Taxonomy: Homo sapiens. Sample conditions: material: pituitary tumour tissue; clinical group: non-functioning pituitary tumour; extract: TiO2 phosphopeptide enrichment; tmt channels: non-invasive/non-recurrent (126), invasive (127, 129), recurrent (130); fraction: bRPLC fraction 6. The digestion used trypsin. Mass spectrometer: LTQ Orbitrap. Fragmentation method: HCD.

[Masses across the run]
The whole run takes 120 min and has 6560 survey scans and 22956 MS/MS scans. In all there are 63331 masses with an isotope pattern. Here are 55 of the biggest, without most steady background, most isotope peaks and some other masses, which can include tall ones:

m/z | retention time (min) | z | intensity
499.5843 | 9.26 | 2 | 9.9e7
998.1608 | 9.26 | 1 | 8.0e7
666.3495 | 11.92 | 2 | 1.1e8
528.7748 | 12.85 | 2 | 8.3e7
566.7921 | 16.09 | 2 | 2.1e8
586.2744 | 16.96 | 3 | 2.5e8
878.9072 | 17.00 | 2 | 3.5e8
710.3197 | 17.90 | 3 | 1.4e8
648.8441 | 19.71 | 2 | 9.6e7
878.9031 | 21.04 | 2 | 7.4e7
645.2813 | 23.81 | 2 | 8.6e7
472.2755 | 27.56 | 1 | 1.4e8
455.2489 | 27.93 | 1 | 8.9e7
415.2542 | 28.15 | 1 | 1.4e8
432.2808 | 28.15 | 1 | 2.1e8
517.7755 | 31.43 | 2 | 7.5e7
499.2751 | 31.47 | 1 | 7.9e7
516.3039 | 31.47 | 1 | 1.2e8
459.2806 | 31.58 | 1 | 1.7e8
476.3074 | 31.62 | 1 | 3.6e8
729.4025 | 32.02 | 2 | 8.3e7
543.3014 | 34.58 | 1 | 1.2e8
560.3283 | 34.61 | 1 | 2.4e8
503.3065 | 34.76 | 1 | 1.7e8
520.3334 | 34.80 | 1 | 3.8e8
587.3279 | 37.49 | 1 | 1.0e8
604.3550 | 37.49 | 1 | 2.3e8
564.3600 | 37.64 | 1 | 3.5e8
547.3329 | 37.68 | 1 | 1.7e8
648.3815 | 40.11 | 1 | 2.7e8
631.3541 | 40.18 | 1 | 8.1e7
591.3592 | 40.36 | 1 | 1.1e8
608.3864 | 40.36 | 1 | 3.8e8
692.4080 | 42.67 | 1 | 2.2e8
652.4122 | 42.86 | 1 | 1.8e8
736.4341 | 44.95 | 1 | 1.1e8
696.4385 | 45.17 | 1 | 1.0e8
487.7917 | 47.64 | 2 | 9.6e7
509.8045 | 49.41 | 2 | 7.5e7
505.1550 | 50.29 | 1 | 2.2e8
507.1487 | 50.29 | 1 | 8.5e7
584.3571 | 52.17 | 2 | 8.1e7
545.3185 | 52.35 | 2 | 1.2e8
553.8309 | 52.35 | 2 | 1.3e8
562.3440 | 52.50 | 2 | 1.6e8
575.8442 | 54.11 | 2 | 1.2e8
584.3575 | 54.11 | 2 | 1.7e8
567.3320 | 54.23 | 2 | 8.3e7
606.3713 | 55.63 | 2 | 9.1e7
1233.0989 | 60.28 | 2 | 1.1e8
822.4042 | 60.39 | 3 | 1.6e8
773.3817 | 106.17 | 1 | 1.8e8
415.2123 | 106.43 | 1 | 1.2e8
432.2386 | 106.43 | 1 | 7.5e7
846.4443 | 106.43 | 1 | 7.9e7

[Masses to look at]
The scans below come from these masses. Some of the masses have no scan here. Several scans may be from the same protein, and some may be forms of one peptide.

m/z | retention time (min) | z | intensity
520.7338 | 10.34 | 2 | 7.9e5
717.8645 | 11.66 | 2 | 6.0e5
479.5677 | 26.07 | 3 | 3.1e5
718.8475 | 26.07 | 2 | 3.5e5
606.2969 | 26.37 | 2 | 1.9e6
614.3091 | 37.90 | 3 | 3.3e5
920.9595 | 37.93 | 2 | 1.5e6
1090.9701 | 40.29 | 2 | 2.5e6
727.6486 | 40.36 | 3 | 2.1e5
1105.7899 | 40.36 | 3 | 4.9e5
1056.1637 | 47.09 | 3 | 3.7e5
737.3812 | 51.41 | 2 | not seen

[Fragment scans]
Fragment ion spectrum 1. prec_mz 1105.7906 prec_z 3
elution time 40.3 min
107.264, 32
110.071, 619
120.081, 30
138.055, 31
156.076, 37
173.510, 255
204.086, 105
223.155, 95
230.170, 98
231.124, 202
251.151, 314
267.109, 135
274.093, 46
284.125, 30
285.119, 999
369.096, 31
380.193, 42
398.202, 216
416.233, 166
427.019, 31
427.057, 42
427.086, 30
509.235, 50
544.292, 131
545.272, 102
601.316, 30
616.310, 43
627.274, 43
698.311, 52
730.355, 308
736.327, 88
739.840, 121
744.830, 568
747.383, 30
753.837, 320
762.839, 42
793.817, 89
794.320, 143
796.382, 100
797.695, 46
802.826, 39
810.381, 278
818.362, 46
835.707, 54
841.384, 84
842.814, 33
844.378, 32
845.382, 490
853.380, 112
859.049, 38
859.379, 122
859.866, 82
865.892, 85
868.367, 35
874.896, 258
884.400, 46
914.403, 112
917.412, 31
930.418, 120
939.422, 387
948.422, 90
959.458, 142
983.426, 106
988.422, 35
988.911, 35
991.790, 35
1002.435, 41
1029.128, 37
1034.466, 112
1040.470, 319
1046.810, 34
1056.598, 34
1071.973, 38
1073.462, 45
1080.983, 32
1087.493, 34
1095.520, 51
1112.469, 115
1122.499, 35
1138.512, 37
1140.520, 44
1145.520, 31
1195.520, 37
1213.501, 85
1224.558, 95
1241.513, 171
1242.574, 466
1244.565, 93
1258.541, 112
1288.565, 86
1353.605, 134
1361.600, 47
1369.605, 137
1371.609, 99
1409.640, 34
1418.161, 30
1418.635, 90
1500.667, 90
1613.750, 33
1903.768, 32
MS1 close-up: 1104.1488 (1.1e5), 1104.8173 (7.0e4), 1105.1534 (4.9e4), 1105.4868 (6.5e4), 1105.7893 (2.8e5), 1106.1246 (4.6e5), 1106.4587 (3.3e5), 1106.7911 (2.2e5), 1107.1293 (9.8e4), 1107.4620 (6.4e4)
Peak identities: no ion series assigned
Sequence: not identified

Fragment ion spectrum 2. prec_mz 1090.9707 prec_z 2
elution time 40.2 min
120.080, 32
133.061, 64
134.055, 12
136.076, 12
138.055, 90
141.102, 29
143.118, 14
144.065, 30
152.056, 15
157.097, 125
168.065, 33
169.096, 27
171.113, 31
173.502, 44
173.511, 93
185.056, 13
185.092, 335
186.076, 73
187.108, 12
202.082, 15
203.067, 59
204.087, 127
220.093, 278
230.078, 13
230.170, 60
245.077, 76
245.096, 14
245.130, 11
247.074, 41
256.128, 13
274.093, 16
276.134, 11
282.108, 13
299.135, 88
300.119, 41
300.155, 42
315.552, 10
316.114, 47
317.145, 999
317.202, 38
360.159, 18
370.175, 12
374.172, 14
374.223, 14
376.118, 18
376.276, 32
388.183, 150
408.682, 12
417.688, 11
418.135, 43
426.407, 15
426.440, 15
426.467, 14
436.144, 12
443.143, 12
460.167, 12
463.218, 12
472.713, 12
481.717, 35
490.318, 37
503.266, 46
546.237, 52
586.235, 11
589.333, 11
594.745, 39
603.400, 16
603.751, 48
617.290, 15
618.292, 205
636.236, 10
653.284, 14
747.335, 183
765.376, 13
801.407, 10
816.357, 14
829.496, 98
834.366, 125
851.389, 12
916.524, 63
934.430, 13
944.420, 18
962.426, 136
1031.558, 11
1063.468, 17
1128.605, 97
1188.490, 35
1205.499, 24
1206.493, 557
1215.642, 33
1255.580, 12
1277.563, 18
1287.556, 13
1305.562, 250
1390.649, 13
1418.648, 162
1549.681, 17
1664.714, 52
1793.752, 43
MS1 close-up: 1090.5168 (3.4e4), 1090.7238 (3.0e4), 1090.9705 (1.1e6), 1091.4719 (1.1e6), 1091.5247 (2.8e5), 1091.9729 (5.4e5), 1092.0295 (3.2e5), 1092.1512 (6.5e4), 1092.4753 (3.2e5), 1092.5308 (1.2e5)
Peak identities: y1 +N = 133.061, y2 +S = 220.093, y3 +P = 317.145, y4 +A = 388.183, b1 +[+229.1629]-S = 317.202, b2 +G = 374.223, b3 +E = 503.266, b4 +D = 618.292, b5 +E = 747.335, b6 +S = 834.366, b7 +Q = 962.426, b9 +ED = 1206.493, b10 +V = 1305.562, b11 +L = 1418.648, b12 +M = 1549.681, b13 +D = 1664.714, b14 +E = 1793.752, y2-H2O = 202.082, y2-NH3 = 203.067, y3-H2O = 299.135, y3-NH3 = 300.119, y4-H2O = 370.175, b6-H2O = 816.357, b7-H2O = 944.420, b9-H2O = 1188.490, b10-H2O = 1287.556, a7 = 934.430, a10 = 1277.563, a11 = 1390.649, int(AP-CO) = 141.102, int(PS-CO) = 157.097, int(AP) = 169.096, int(PS) = 185.092, int(ED) = 245.077, int(LM) = 245.130, int(MD) = 247.074, int(APS) = 256.128, int(DEA) = 316.114, int(LMD) = 360.159, int(MDE) = 376.118, int(DESQ) = 460.167, intact tag = 230.170
Sequence: [+229.1629]-SGEDESQEDVLMDEAPSN (high)

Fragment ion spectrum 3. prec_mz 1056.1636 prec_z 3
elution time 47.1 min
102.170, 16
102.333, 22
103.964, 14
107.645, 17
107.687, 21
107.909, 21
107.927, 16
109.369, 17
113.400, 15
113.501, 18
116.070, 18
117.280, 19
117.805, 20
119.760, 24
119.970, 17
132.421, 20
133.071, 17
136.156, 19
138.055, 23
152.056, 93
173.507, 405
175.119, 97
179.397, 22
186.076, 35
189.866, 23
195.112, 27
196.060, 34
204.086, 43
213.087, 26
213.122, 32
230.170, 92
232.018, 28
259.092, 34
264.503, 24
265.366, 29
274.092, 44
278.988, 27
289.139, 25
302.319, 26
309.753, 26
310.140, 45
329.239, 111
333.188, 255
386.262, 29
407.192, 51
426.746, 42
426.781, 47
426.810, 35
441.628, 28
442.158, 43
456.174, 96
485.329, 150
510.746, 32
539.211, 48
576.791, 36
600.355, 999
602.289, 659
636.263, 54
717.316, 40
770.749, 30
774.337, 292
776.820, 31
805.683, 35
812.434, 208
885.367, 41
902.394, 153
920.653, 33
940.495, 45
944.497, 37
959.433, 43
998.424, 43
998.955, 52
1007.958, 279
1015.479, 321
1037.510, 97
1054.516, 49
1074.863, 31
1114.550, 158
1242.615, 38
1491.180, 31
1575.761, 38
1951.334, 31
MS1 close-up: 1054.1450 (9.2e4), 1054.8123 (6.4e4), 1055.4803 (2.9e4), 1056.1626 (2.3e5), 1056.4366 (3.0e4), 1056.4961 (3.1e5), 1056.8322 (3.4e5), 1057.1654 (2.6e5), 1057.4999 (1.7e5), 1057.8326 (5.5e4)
Peak identities: y1 +R = 175.119, y3 +SA = 333.188, y6 +GPD = 602.289, y7 +D = 717.316, y8 +G = 774.337, y9 +Q = 902.394, y10 +L = 1015.479, y11 +V = 1114.550, y12 +Q = 1242.615, y18^2 = 959.433, y19^2 +P = 1007.958, b1 +[+229.1629]-V = 329.239, b2 +G = 386.262, b3 +V = 485.329, b4 +D = 600.355, b6 +PD = 812.434, b7 +Q = 940.495, b13 = 1575.761, y9-NH3 = 885.367, y19-H2O^2 = 998.955, b8-H2O = 1037.510, int(PP) = 195.112, int(DP) = 213.087, int(DPP) = 310.140, int(DPPP) = 407.192, int(PNN[+0.9840]D) = 442.158, int(DPDQ) = 456.174, int(PPNN[+0.9840]D) = 539.211, int(PPPNN[+0.9840]D) = 636.263, intact tag = 230.170
Sequence: [+229.1629]-VGVDPDQDPPPNN[+0.9840]DSFQVLQGDGPDSAR (low); [+229.1629]-VGVDPDQDPPPN[+0.9840]NDSFQVLQGDGPDSAR (low)
Same sequence; the site is what is uncertain.

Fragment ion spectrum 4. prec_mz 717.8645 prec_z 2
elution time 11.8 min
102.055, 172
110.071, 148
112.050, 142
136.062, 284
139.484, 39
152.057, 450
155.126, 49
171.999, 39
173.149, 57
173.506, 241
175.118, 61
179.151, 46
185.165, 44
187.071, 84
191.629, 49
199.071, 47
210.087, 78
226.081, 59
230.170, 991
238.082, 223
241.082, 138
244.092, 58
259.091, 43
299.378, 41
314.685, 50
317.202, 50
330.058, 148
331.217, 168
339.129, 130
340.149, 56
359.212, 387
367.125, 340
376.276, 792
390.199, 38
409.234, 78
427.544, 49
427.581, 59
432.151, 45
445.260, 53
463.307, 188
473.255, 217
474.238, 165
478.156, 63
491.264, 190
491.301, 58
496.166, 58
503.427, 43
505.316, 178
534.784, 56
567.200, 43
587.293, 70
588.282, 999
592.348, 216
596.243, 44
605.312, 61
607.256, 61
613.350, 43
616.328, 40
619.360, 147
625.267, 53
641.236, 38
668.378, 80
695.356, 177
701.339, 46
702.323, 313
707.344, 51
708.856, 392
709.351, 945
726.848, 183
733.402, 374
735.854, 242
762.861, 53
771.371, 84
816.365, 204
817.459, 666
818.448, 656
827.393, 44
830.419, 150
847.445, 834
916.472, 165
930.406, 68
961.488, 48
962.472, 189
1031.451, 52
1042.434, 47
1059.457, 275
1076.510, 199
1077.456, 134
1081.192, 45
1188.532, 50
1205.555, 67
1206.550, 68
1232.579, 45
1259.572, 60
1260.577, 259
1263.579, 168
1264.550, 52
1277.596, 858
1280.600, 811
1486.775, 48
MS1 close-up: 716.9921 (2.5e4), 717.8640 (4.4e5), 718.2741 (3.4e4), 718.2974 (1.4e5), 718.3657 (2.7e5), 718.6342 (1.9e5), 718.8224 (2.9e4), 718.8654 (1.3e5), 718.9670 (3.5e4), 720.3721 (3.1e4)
Peak identities: y1 +K[+229.1629] = 376.276, y2 +E = 505.316, y3 +N = 619.360, y4 +N = 733.402, y5 +N = 847.445, y6 +N[+0.9840] = 962.472, y7 +N = 1076.510, b1 +[+229.1629]-E = 359.212, b2 +N = 473.255, b3 +N[+0.9840] = 588.282, b4 +N = 702.323, b5 +N = 816.365, b6 +N = 930.406, b7 +E = 1059.457, y5-NH3 = 830.419, b7-NH3 = 1042.434, a1 = 331.217, a2 = 445.260, a7 = 1031.451, p-H2O^2 = 708.856, p-NH3^2 = 709.351, immonium E = 102.055, intact tag = 230.170
Sequence: [+229.1629]-ENN[+0.9840]NNNEK[+229.1629] (fairly high); [+229.1629]-EN[+0.9840]NNNNEK[+229.1629] (very low)
Same sequence; the site is what is uncertain.

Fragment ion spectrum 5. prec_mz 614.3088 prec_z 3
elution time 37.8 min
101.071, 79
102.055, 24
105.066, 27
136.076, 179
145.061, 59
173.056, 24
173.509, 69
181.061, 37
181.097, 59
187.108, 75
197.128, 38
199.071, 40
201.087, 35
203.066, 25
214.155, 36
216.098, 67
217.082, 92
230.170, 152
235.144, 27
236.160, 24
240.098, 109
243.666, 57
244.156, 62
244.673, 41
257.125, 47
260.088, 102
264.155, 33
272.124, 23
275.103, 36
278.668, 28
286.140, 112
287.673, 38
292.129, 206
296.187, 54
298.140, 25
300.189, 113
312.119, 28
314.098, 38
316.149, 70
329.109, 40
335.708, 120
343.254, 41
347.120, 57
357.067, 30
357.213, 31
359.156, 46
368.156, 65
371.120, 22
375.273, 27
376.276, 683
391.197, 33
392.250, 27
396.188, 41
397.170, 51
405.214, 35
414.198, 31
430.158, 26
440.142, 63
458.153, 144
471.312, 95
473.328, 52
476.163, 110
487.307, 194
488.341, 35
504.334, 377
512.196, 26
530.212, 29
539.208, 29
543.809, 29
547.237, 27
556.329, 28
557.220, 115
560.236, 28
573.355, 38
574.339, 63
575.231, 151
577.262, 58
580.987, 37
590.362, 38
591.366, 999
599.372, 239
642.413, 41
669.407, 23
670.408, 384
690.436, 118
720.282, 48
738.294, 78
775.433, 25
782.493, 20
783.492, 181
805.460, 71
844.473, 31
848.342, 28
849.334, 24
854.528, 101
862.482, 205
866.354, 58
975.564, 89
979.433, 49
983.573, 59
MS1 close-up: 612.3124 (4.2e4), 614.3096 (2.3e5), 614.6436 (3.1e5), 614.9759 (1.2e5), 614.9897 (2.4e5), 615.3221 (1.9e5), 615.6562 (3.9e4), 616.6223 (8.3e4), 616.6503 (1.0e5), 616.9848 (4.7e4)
Peak identities: y1 +K[+229.1629] = 376.276, y2 +Q = 504.334, y3 +S = 591.366, y3^2 = 296.187, y4 +V = 690.436, y5 +D = 805.460, y6 +G = 862.482, y7 +L = 975.564, b2 +SG = 145.061, b3 +D = 260.088, b4 +S = 347.120, b5 +E = 476.163, b6 +V = 575.231, b7 +Y = 738.294, b8 +Q = 866.354, b9 +L = 979.433, y2-NH3 = 487.307, y2-NH3^2 = 244.156, y3-H2O = 573.355, y3-NH3 = 574.339, y3-NH3^2 = 287.673, y6-H2O = 844.473, b4-H2O = 329.109, b5-H2O = 458.153, b6-H2O = 557.220, b7-H2O = 720.282, b8-H2O = 848.342, b8-NH3 = 849.334, a6 = 547.237, int(GD) = 173.056, int(VS) = 187.108, int(SE-H2O) = 199.071, int(DS) = 203.066, int(SQ) = 216.098, int(SE) = 217.082, int(GDV) = 272.124, int(LGD) = 286.140, int(YQ) = 292.129, int(SEV-H2O) = 298.140, int(SEV) = 316.149, int(GDVS) = 359.156, int(VYQ) = 391.197, int(YQL) = 405.214, int(QLGD) = 414.198, immonium Q = 101.071, immonium E = 102.055, immonium Y = 136.076, intact tag = 230.170
Sequence: SGDSEVYQLGDVSQK[+229.1629] (high)

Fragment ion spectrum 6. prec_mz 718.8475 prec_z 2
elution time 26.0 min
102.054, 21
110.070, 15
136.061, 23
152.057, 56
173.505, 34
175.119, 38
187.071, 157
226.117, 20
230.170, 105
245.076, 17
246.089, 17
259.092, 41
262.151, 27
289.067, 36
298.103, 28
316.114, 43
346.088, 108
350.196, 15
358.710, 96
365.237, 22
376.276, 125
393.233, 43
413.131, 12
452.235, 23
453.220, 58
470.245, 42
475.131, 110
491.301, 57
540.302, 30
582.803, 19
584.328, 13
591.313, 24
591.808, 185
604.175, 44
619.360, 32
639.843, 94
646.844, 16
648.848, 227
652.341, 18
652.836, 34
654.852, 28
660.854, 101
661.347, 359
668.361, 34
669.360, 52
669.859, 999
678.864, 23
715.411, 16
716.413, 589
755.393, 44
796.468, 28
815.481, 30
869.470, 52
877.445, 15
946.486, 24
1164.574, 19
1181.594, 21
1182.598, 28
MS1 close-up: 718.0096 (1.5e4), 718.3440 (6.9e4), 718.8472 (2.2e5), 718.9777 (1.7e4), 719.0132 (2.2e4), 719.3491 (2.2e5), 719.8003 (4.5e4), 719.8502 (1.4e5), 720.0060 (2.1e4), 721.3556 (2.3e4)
Peak identities: y1 +R = 175.119, y2 +S = 262.151, b1 +[+229.1629]-Y = 393.233, b2 +F = 540.302, b3 +Q = 668.361, b4 +S = 755.393, y5-H3PO4 = 584.328, y8-H3PO4 = 946.486, b8-H3PO4^2 = 582.803, a1 = 365.237, p-H3PO4^2 = 669.859, intact tag = 230.170
Sequence: [+229.1629]-YFQSPS[+79.9663]RSR (fairly high); [+229.1629]-YFQSPSRS[+79.9663]R (very low)
Same sequence; the site is what is uncertain.

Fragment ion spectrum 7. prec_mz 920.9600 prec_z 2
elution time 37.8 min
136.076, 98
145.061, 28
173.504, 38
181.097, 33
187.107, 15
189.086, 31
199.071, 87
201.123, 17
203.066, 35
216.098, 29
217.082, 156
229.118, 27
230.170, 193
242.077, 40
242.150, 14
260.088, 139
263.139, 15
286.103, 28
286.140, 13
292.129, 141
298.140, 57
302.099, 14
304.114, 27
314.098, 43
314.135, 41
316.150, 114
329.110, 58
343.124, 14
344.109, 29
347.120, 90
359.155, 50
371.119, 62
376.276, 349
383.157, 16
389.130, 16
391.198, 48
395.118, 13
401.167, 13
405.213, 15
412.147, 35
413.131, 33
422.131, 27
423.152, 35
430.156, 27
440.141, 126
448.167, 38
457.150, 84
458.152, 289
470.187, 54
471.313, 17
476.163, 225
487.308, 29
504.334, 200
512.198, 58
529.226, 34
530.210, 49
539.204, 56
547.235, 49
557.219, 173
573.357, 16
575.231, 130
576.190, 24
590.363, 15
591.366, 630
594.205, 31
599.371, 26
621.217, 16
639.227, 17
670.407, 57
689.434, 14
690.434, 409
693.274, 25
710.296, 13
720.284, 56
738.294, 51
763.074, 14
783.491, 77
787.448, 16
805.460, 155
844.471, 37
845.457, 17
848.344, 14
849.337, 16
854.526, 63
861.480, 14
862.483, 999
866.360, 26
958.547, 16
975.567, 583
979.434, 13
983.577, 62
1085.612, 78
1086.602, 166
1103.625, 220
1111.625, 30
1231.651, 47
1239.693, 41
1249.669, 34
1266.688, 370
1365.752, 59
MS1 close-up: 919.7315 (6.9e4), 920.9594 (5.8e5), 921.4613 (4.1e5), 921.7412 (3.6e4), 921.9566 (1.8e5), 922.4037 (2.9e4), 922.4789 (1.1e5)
The same neutral mass as scan 5, in a different charge state and at about the same time. The peaks in common include that scan's b9, y1, y2, y3, y4, y5, y6 and y7.
Peak identities: y1 +K[+229.1629] = 376.276, y2 +Q = 504.334, y3 +S = 591.366, y4 +V = 690.434, y5 +D = 805.460, y6 +G = 862.483, y7 +L = 975.567, y8 +Q = 1103.625, y9 +Y = 1266.688, y10 +V = 1365.752, b2 +SG = 145.061, b3 +D = 260.088, b4 +S = 347.120, b5 +E = 476.163, b6 +V = 575.231, b7 +Y = 738.294, b8 +Q = 866.360, b9 +L = 979.434, y2-NH3 = 487.308, y3-H2O = 573.357, y5-H2O = 787.448, y6-H2O = 844.471, y6-NH3 = 845.457, y7-NH3 = 958.547, y8-H2O = 1085.612, y8-NH3 = 1086.602, y9-NH3 = 1249.669, b3-H2O = 242.077, b4-H2O = 329.110, b5-H2O = 458.152, b6-H2O = 557.219, b7-H2O = 720.284, b8-H2O = 848.344, a5 = 448.167, a6 = 547.235, a7 = 710.296, int(VS) = 187.107, int(SE-CO) = 189.086, int(SE-H2O) = 199.071, int(EV-CO) = 201.123, int(DS) = 203.066, int(SQ) = 216.098, int(SE) = 217.082, int(EV) = 229.118, int(QL) = 242.150, int(VY) = 263.139, int(LGD) = 286.140, int(YQ) = 292.129, int(SEV-H2O) = 298.140, int(SEV) = 316.150, int(GDVS) = 359.155, int(GDSE) = 389.130, int(VYQ) = 391.198, int(YQL) = 405.213, immonium Y = 136.076, intact tag = 230.170
Sequence: SGDSEVYQLGDVSQK[+229.1629] (high)

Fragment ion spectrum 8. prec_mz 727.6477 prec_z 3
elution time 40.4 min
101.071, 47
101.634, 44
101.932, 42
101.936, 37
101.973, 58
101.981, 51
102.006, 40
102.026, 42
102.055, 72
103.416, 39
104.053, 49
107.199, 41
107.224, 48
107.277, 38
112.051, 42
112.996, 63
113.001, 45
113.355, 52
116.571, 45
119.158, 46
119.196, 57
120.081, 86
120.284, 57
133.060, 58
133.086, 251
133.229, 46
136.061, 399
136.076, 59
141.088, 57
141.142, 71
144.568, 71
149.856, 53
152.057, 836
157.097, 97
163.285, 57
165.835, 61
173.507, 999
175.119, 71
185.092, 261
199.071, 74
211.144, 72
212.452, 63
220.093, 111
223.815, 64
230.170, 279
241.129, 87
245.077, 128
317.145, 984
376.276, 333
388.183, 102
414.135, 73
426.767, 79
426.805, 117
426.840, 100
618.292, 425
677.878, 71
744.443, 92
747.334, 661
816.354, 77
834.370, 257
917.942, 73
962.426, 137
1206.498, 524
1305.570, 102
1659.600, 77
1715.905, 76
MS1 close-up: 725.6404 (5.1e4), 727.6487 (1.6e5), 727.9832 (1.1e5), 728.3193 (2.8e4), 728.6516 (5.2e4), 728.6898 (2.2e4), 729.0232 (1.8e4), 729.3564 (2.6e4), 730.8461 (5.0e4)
The same neutral mass as scan 2, at another charge and at about the same time. Shared peaks include that scan's b6, b7, b9, b10, y1, y2, y3 and y4.
Peak identities: y1 +N = 133.060, y2 +S = 220.093, y3 +P = 317.145, y4 +A = 388.183, b4 = 618.292, b5 +E = 747.334, b6 +S = 834.370, b7 +Q = 962.426, b9 +ED = 1206.498, b10 +V = 1305.570, b6-H2O = 816.354, immonium Q = 101.071, immonium E = 102.055, immonium M = 104.053, intact tag = 230.170
Sequence: [+229.1629]-SGEDESQEDVLMDEAPSN (high)

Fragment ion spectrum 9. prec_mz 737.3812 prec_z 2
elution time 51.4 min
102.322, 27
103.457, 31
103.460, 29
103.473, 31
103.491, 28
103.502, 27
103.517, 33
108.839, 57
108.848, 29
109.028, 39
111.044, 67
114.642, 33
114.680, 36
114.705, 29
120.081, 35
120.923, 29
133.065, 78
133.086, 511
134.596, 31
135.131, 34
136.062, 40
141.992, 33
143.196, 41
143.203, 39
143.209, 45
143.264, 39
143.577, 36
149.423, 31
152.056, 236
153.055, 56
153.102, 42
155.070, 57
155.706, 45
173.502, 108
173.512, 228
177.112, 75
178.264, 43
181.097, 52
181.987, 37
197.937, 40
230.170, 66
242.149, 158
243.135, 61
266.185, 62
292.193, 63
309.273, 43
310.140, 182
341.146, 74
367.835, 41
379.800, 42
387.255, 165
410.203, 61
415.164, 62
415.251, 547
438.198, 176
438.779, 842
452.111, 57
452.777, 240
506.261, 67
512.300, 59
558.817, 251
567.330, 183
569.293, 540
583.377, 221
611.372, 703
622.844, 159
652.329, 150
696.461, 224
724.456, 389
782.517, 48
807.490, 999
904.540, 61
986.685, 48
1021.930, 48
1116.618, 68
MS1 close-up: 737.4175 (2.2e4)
Peak identities: y5 = 569.293, b2 +[+229.1629]-GQ = 415.251, b3 +P = 512.300, b4 +V = 611.372, b5 +L = 724.456, y2-H2O = 242.149, y2-NH3 = 243.135, y6-H3PO4 = 652.329, b6-H3PO4 = 807.490, b7-H3PO4 = 904.540, b9-H3PO4 = 1116.618, a2 = 387.255, a4 = 583.377, a5 = 696.461, int(PPD) = 310.140, int(PDQ) = 341.146, int(PPDQ) = 438.198, intact tag = 230.170
Sequence: [+229.1629]-GQPVLT[+79.9663]PPDQL (high)

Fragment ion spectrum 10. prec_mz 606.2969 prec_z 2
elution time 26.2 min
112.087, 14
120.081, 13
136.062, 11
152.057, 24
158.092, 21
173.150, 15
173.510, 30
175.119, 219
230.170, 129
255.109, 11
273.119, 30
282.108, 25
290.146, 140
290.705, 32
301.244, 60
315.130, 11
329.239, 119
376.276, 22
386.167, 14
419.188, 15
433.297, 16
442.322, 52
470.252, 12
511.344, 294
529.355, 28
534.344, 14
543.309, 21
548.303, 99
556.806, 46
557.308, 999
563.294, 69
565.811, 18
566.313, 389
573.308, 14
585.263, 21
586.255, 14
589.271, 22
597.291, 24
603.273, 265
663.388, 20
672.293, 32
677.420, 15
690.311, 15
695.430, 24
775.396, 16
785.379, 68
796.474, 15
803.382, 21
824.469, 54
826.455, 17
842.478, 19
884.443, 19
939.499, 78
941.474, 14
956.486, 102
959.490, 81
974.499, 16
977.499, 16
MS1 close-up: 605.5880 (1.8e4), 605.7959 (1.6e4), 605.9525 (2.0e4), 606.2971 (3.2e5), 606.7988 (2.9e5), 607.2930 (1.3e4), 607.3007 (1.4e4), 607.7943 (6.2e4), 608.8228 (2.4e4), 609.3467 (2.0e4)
Peak identities: y1 +R = 175.119, y2 +D = 290.146, y3 +E = 419.188, y5 +PS = 603.273, b1 +[+229.1629]-V = 329.239, b2 +I = 442.322, y1-NH3 = 158.092, y2-NH3 = 273.119, y5-H2O = 585.263, y6-H3PO4 = 672.293, y7-H3PO4 = 785.379, b3-H3PO4 = 511.344, b5-H3PO4 = 695.430, b5-H2O = 775.396, b6-H3PO4 = 824.469, b7-H3PO4 = 939.499, a1 = 301.244, p-H3PO4^2 = 557.308, p-H2O^2 = 597.291, immonium R-NH3 = 112.087, intact tag = 230.170
Sequence: [+229.1629]-VIS[+79.9663]PSEDR (high)

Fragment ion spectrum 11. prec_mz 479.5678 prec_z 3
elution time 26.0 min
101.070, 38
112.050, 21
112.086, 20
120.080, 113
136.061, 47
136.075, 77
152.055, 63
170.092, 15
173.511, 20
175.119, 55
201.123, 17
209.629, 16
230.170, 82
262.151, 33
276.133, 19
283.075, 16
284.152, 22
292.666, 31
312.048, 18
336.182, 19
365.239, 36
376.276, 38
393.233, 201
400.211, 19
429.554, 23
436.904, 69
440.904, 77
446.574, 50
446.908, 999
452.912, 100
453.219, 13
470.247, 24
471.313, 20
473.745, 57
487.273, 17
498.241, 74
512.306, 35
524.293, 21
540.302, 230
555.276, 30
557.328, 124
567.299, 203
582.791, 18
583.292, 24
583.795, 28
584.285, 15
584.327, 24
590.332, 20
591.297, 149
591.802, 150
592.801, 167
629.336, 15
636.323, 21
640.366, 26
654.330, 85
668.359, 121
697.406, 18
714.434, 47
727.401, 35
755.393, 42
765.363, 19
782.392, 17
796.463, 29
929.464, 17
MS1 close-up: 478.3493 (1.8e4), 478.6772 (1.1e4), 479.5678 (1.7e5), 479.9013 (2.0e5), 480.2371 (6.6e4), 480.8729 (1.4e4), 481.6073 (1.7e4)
The same neutral mass as scan 6, at another charge and at about the same time. Shared peaks include scan 6's b1, b2, b3, b4, y1 and y2.
Peak identities: y1 +R = 175.119, y2 +S = 262.151, y3^2 +R = 209.629, b1 +[+229.1629]-Y = 393.233, b2 +F = 540.302, b3 +Q = 668.359, b4 +S = 755.393, y4-H3PO4 = 487.273, y5-H3PO4 = 584.327, y5-H3PO4^2 = 292.666, y6-H3PO4^2 = 336.182, y7-H3PO4^2 = 400.211, y8-H3PO4^2 = 473.745, a1 = 365.239, a2 = 512.306, a3 = 640.366, a4 = 727.401, p-H3PO4^3 = 446.908, int(FQ) = 276.133, immonium Q = 101.070, immonium R-NH3 = 112.086, immonium F = 120.080, immonium Y = 136.075, intact tag = 230.170
Sequence: [+229.1629]-YFQSPS[+79.9663]RSR (fairly high)

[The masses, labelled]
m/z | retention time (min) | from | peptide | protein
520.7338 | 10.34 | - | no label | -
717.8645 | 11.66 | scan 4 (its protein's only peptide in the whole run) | [+229.1629]-ENN[+0.9840]NNNEK[+229.1629] (site uncertain) | COIL (rests on one peptide)
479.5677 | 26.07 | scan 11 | [+229.1629]-YFQSPS[+79.9663]RSR | SRSF7
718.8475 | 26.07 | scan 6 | [+229.1629]-YFQSPS[+79.9663]RSR (site uncertain) | SRSF7
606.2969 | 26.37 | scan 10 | [+229.1629]-VIS[+79.9663]PSEDR | PRKCA
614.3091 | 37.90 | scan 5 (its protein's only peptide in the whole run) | SGDSEVYQLGDVSQK[+229.1629] | SSBP1 (rests on one peptide)
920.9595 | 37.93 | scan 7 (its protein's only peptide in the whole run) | SGDSEVYQLGDVSQK[+229.1629] | SSBP1 (rests on one peptide)
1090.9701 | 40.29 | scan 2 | [+229.1629]-SGEDESQEDVLMDEAPSN | HUWE1
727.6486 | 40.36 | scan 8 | [+229.1629]-SGEDESQEDVLMDEAPSN | HUWE1
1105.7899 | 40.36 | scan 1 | no label | -
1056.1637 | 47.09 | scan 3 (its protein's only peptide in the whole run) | [+229.1629]-VGVDPDQDPPPNN[+0.9840]DSFQVLQGDGPDSAR (site uncertain) | SLC9A7 (rests on one peptide)
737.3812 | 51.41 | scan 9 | [+229.1629]-GQPVLT[+79.9663]PPDQL | PRKCA

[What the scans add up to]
- Scans 9 and 10: 2 peptides of Protein kinase C alpha type (PRKCA, P17252). These scans cover residues 317-324 and 633-643 of its 672 residues.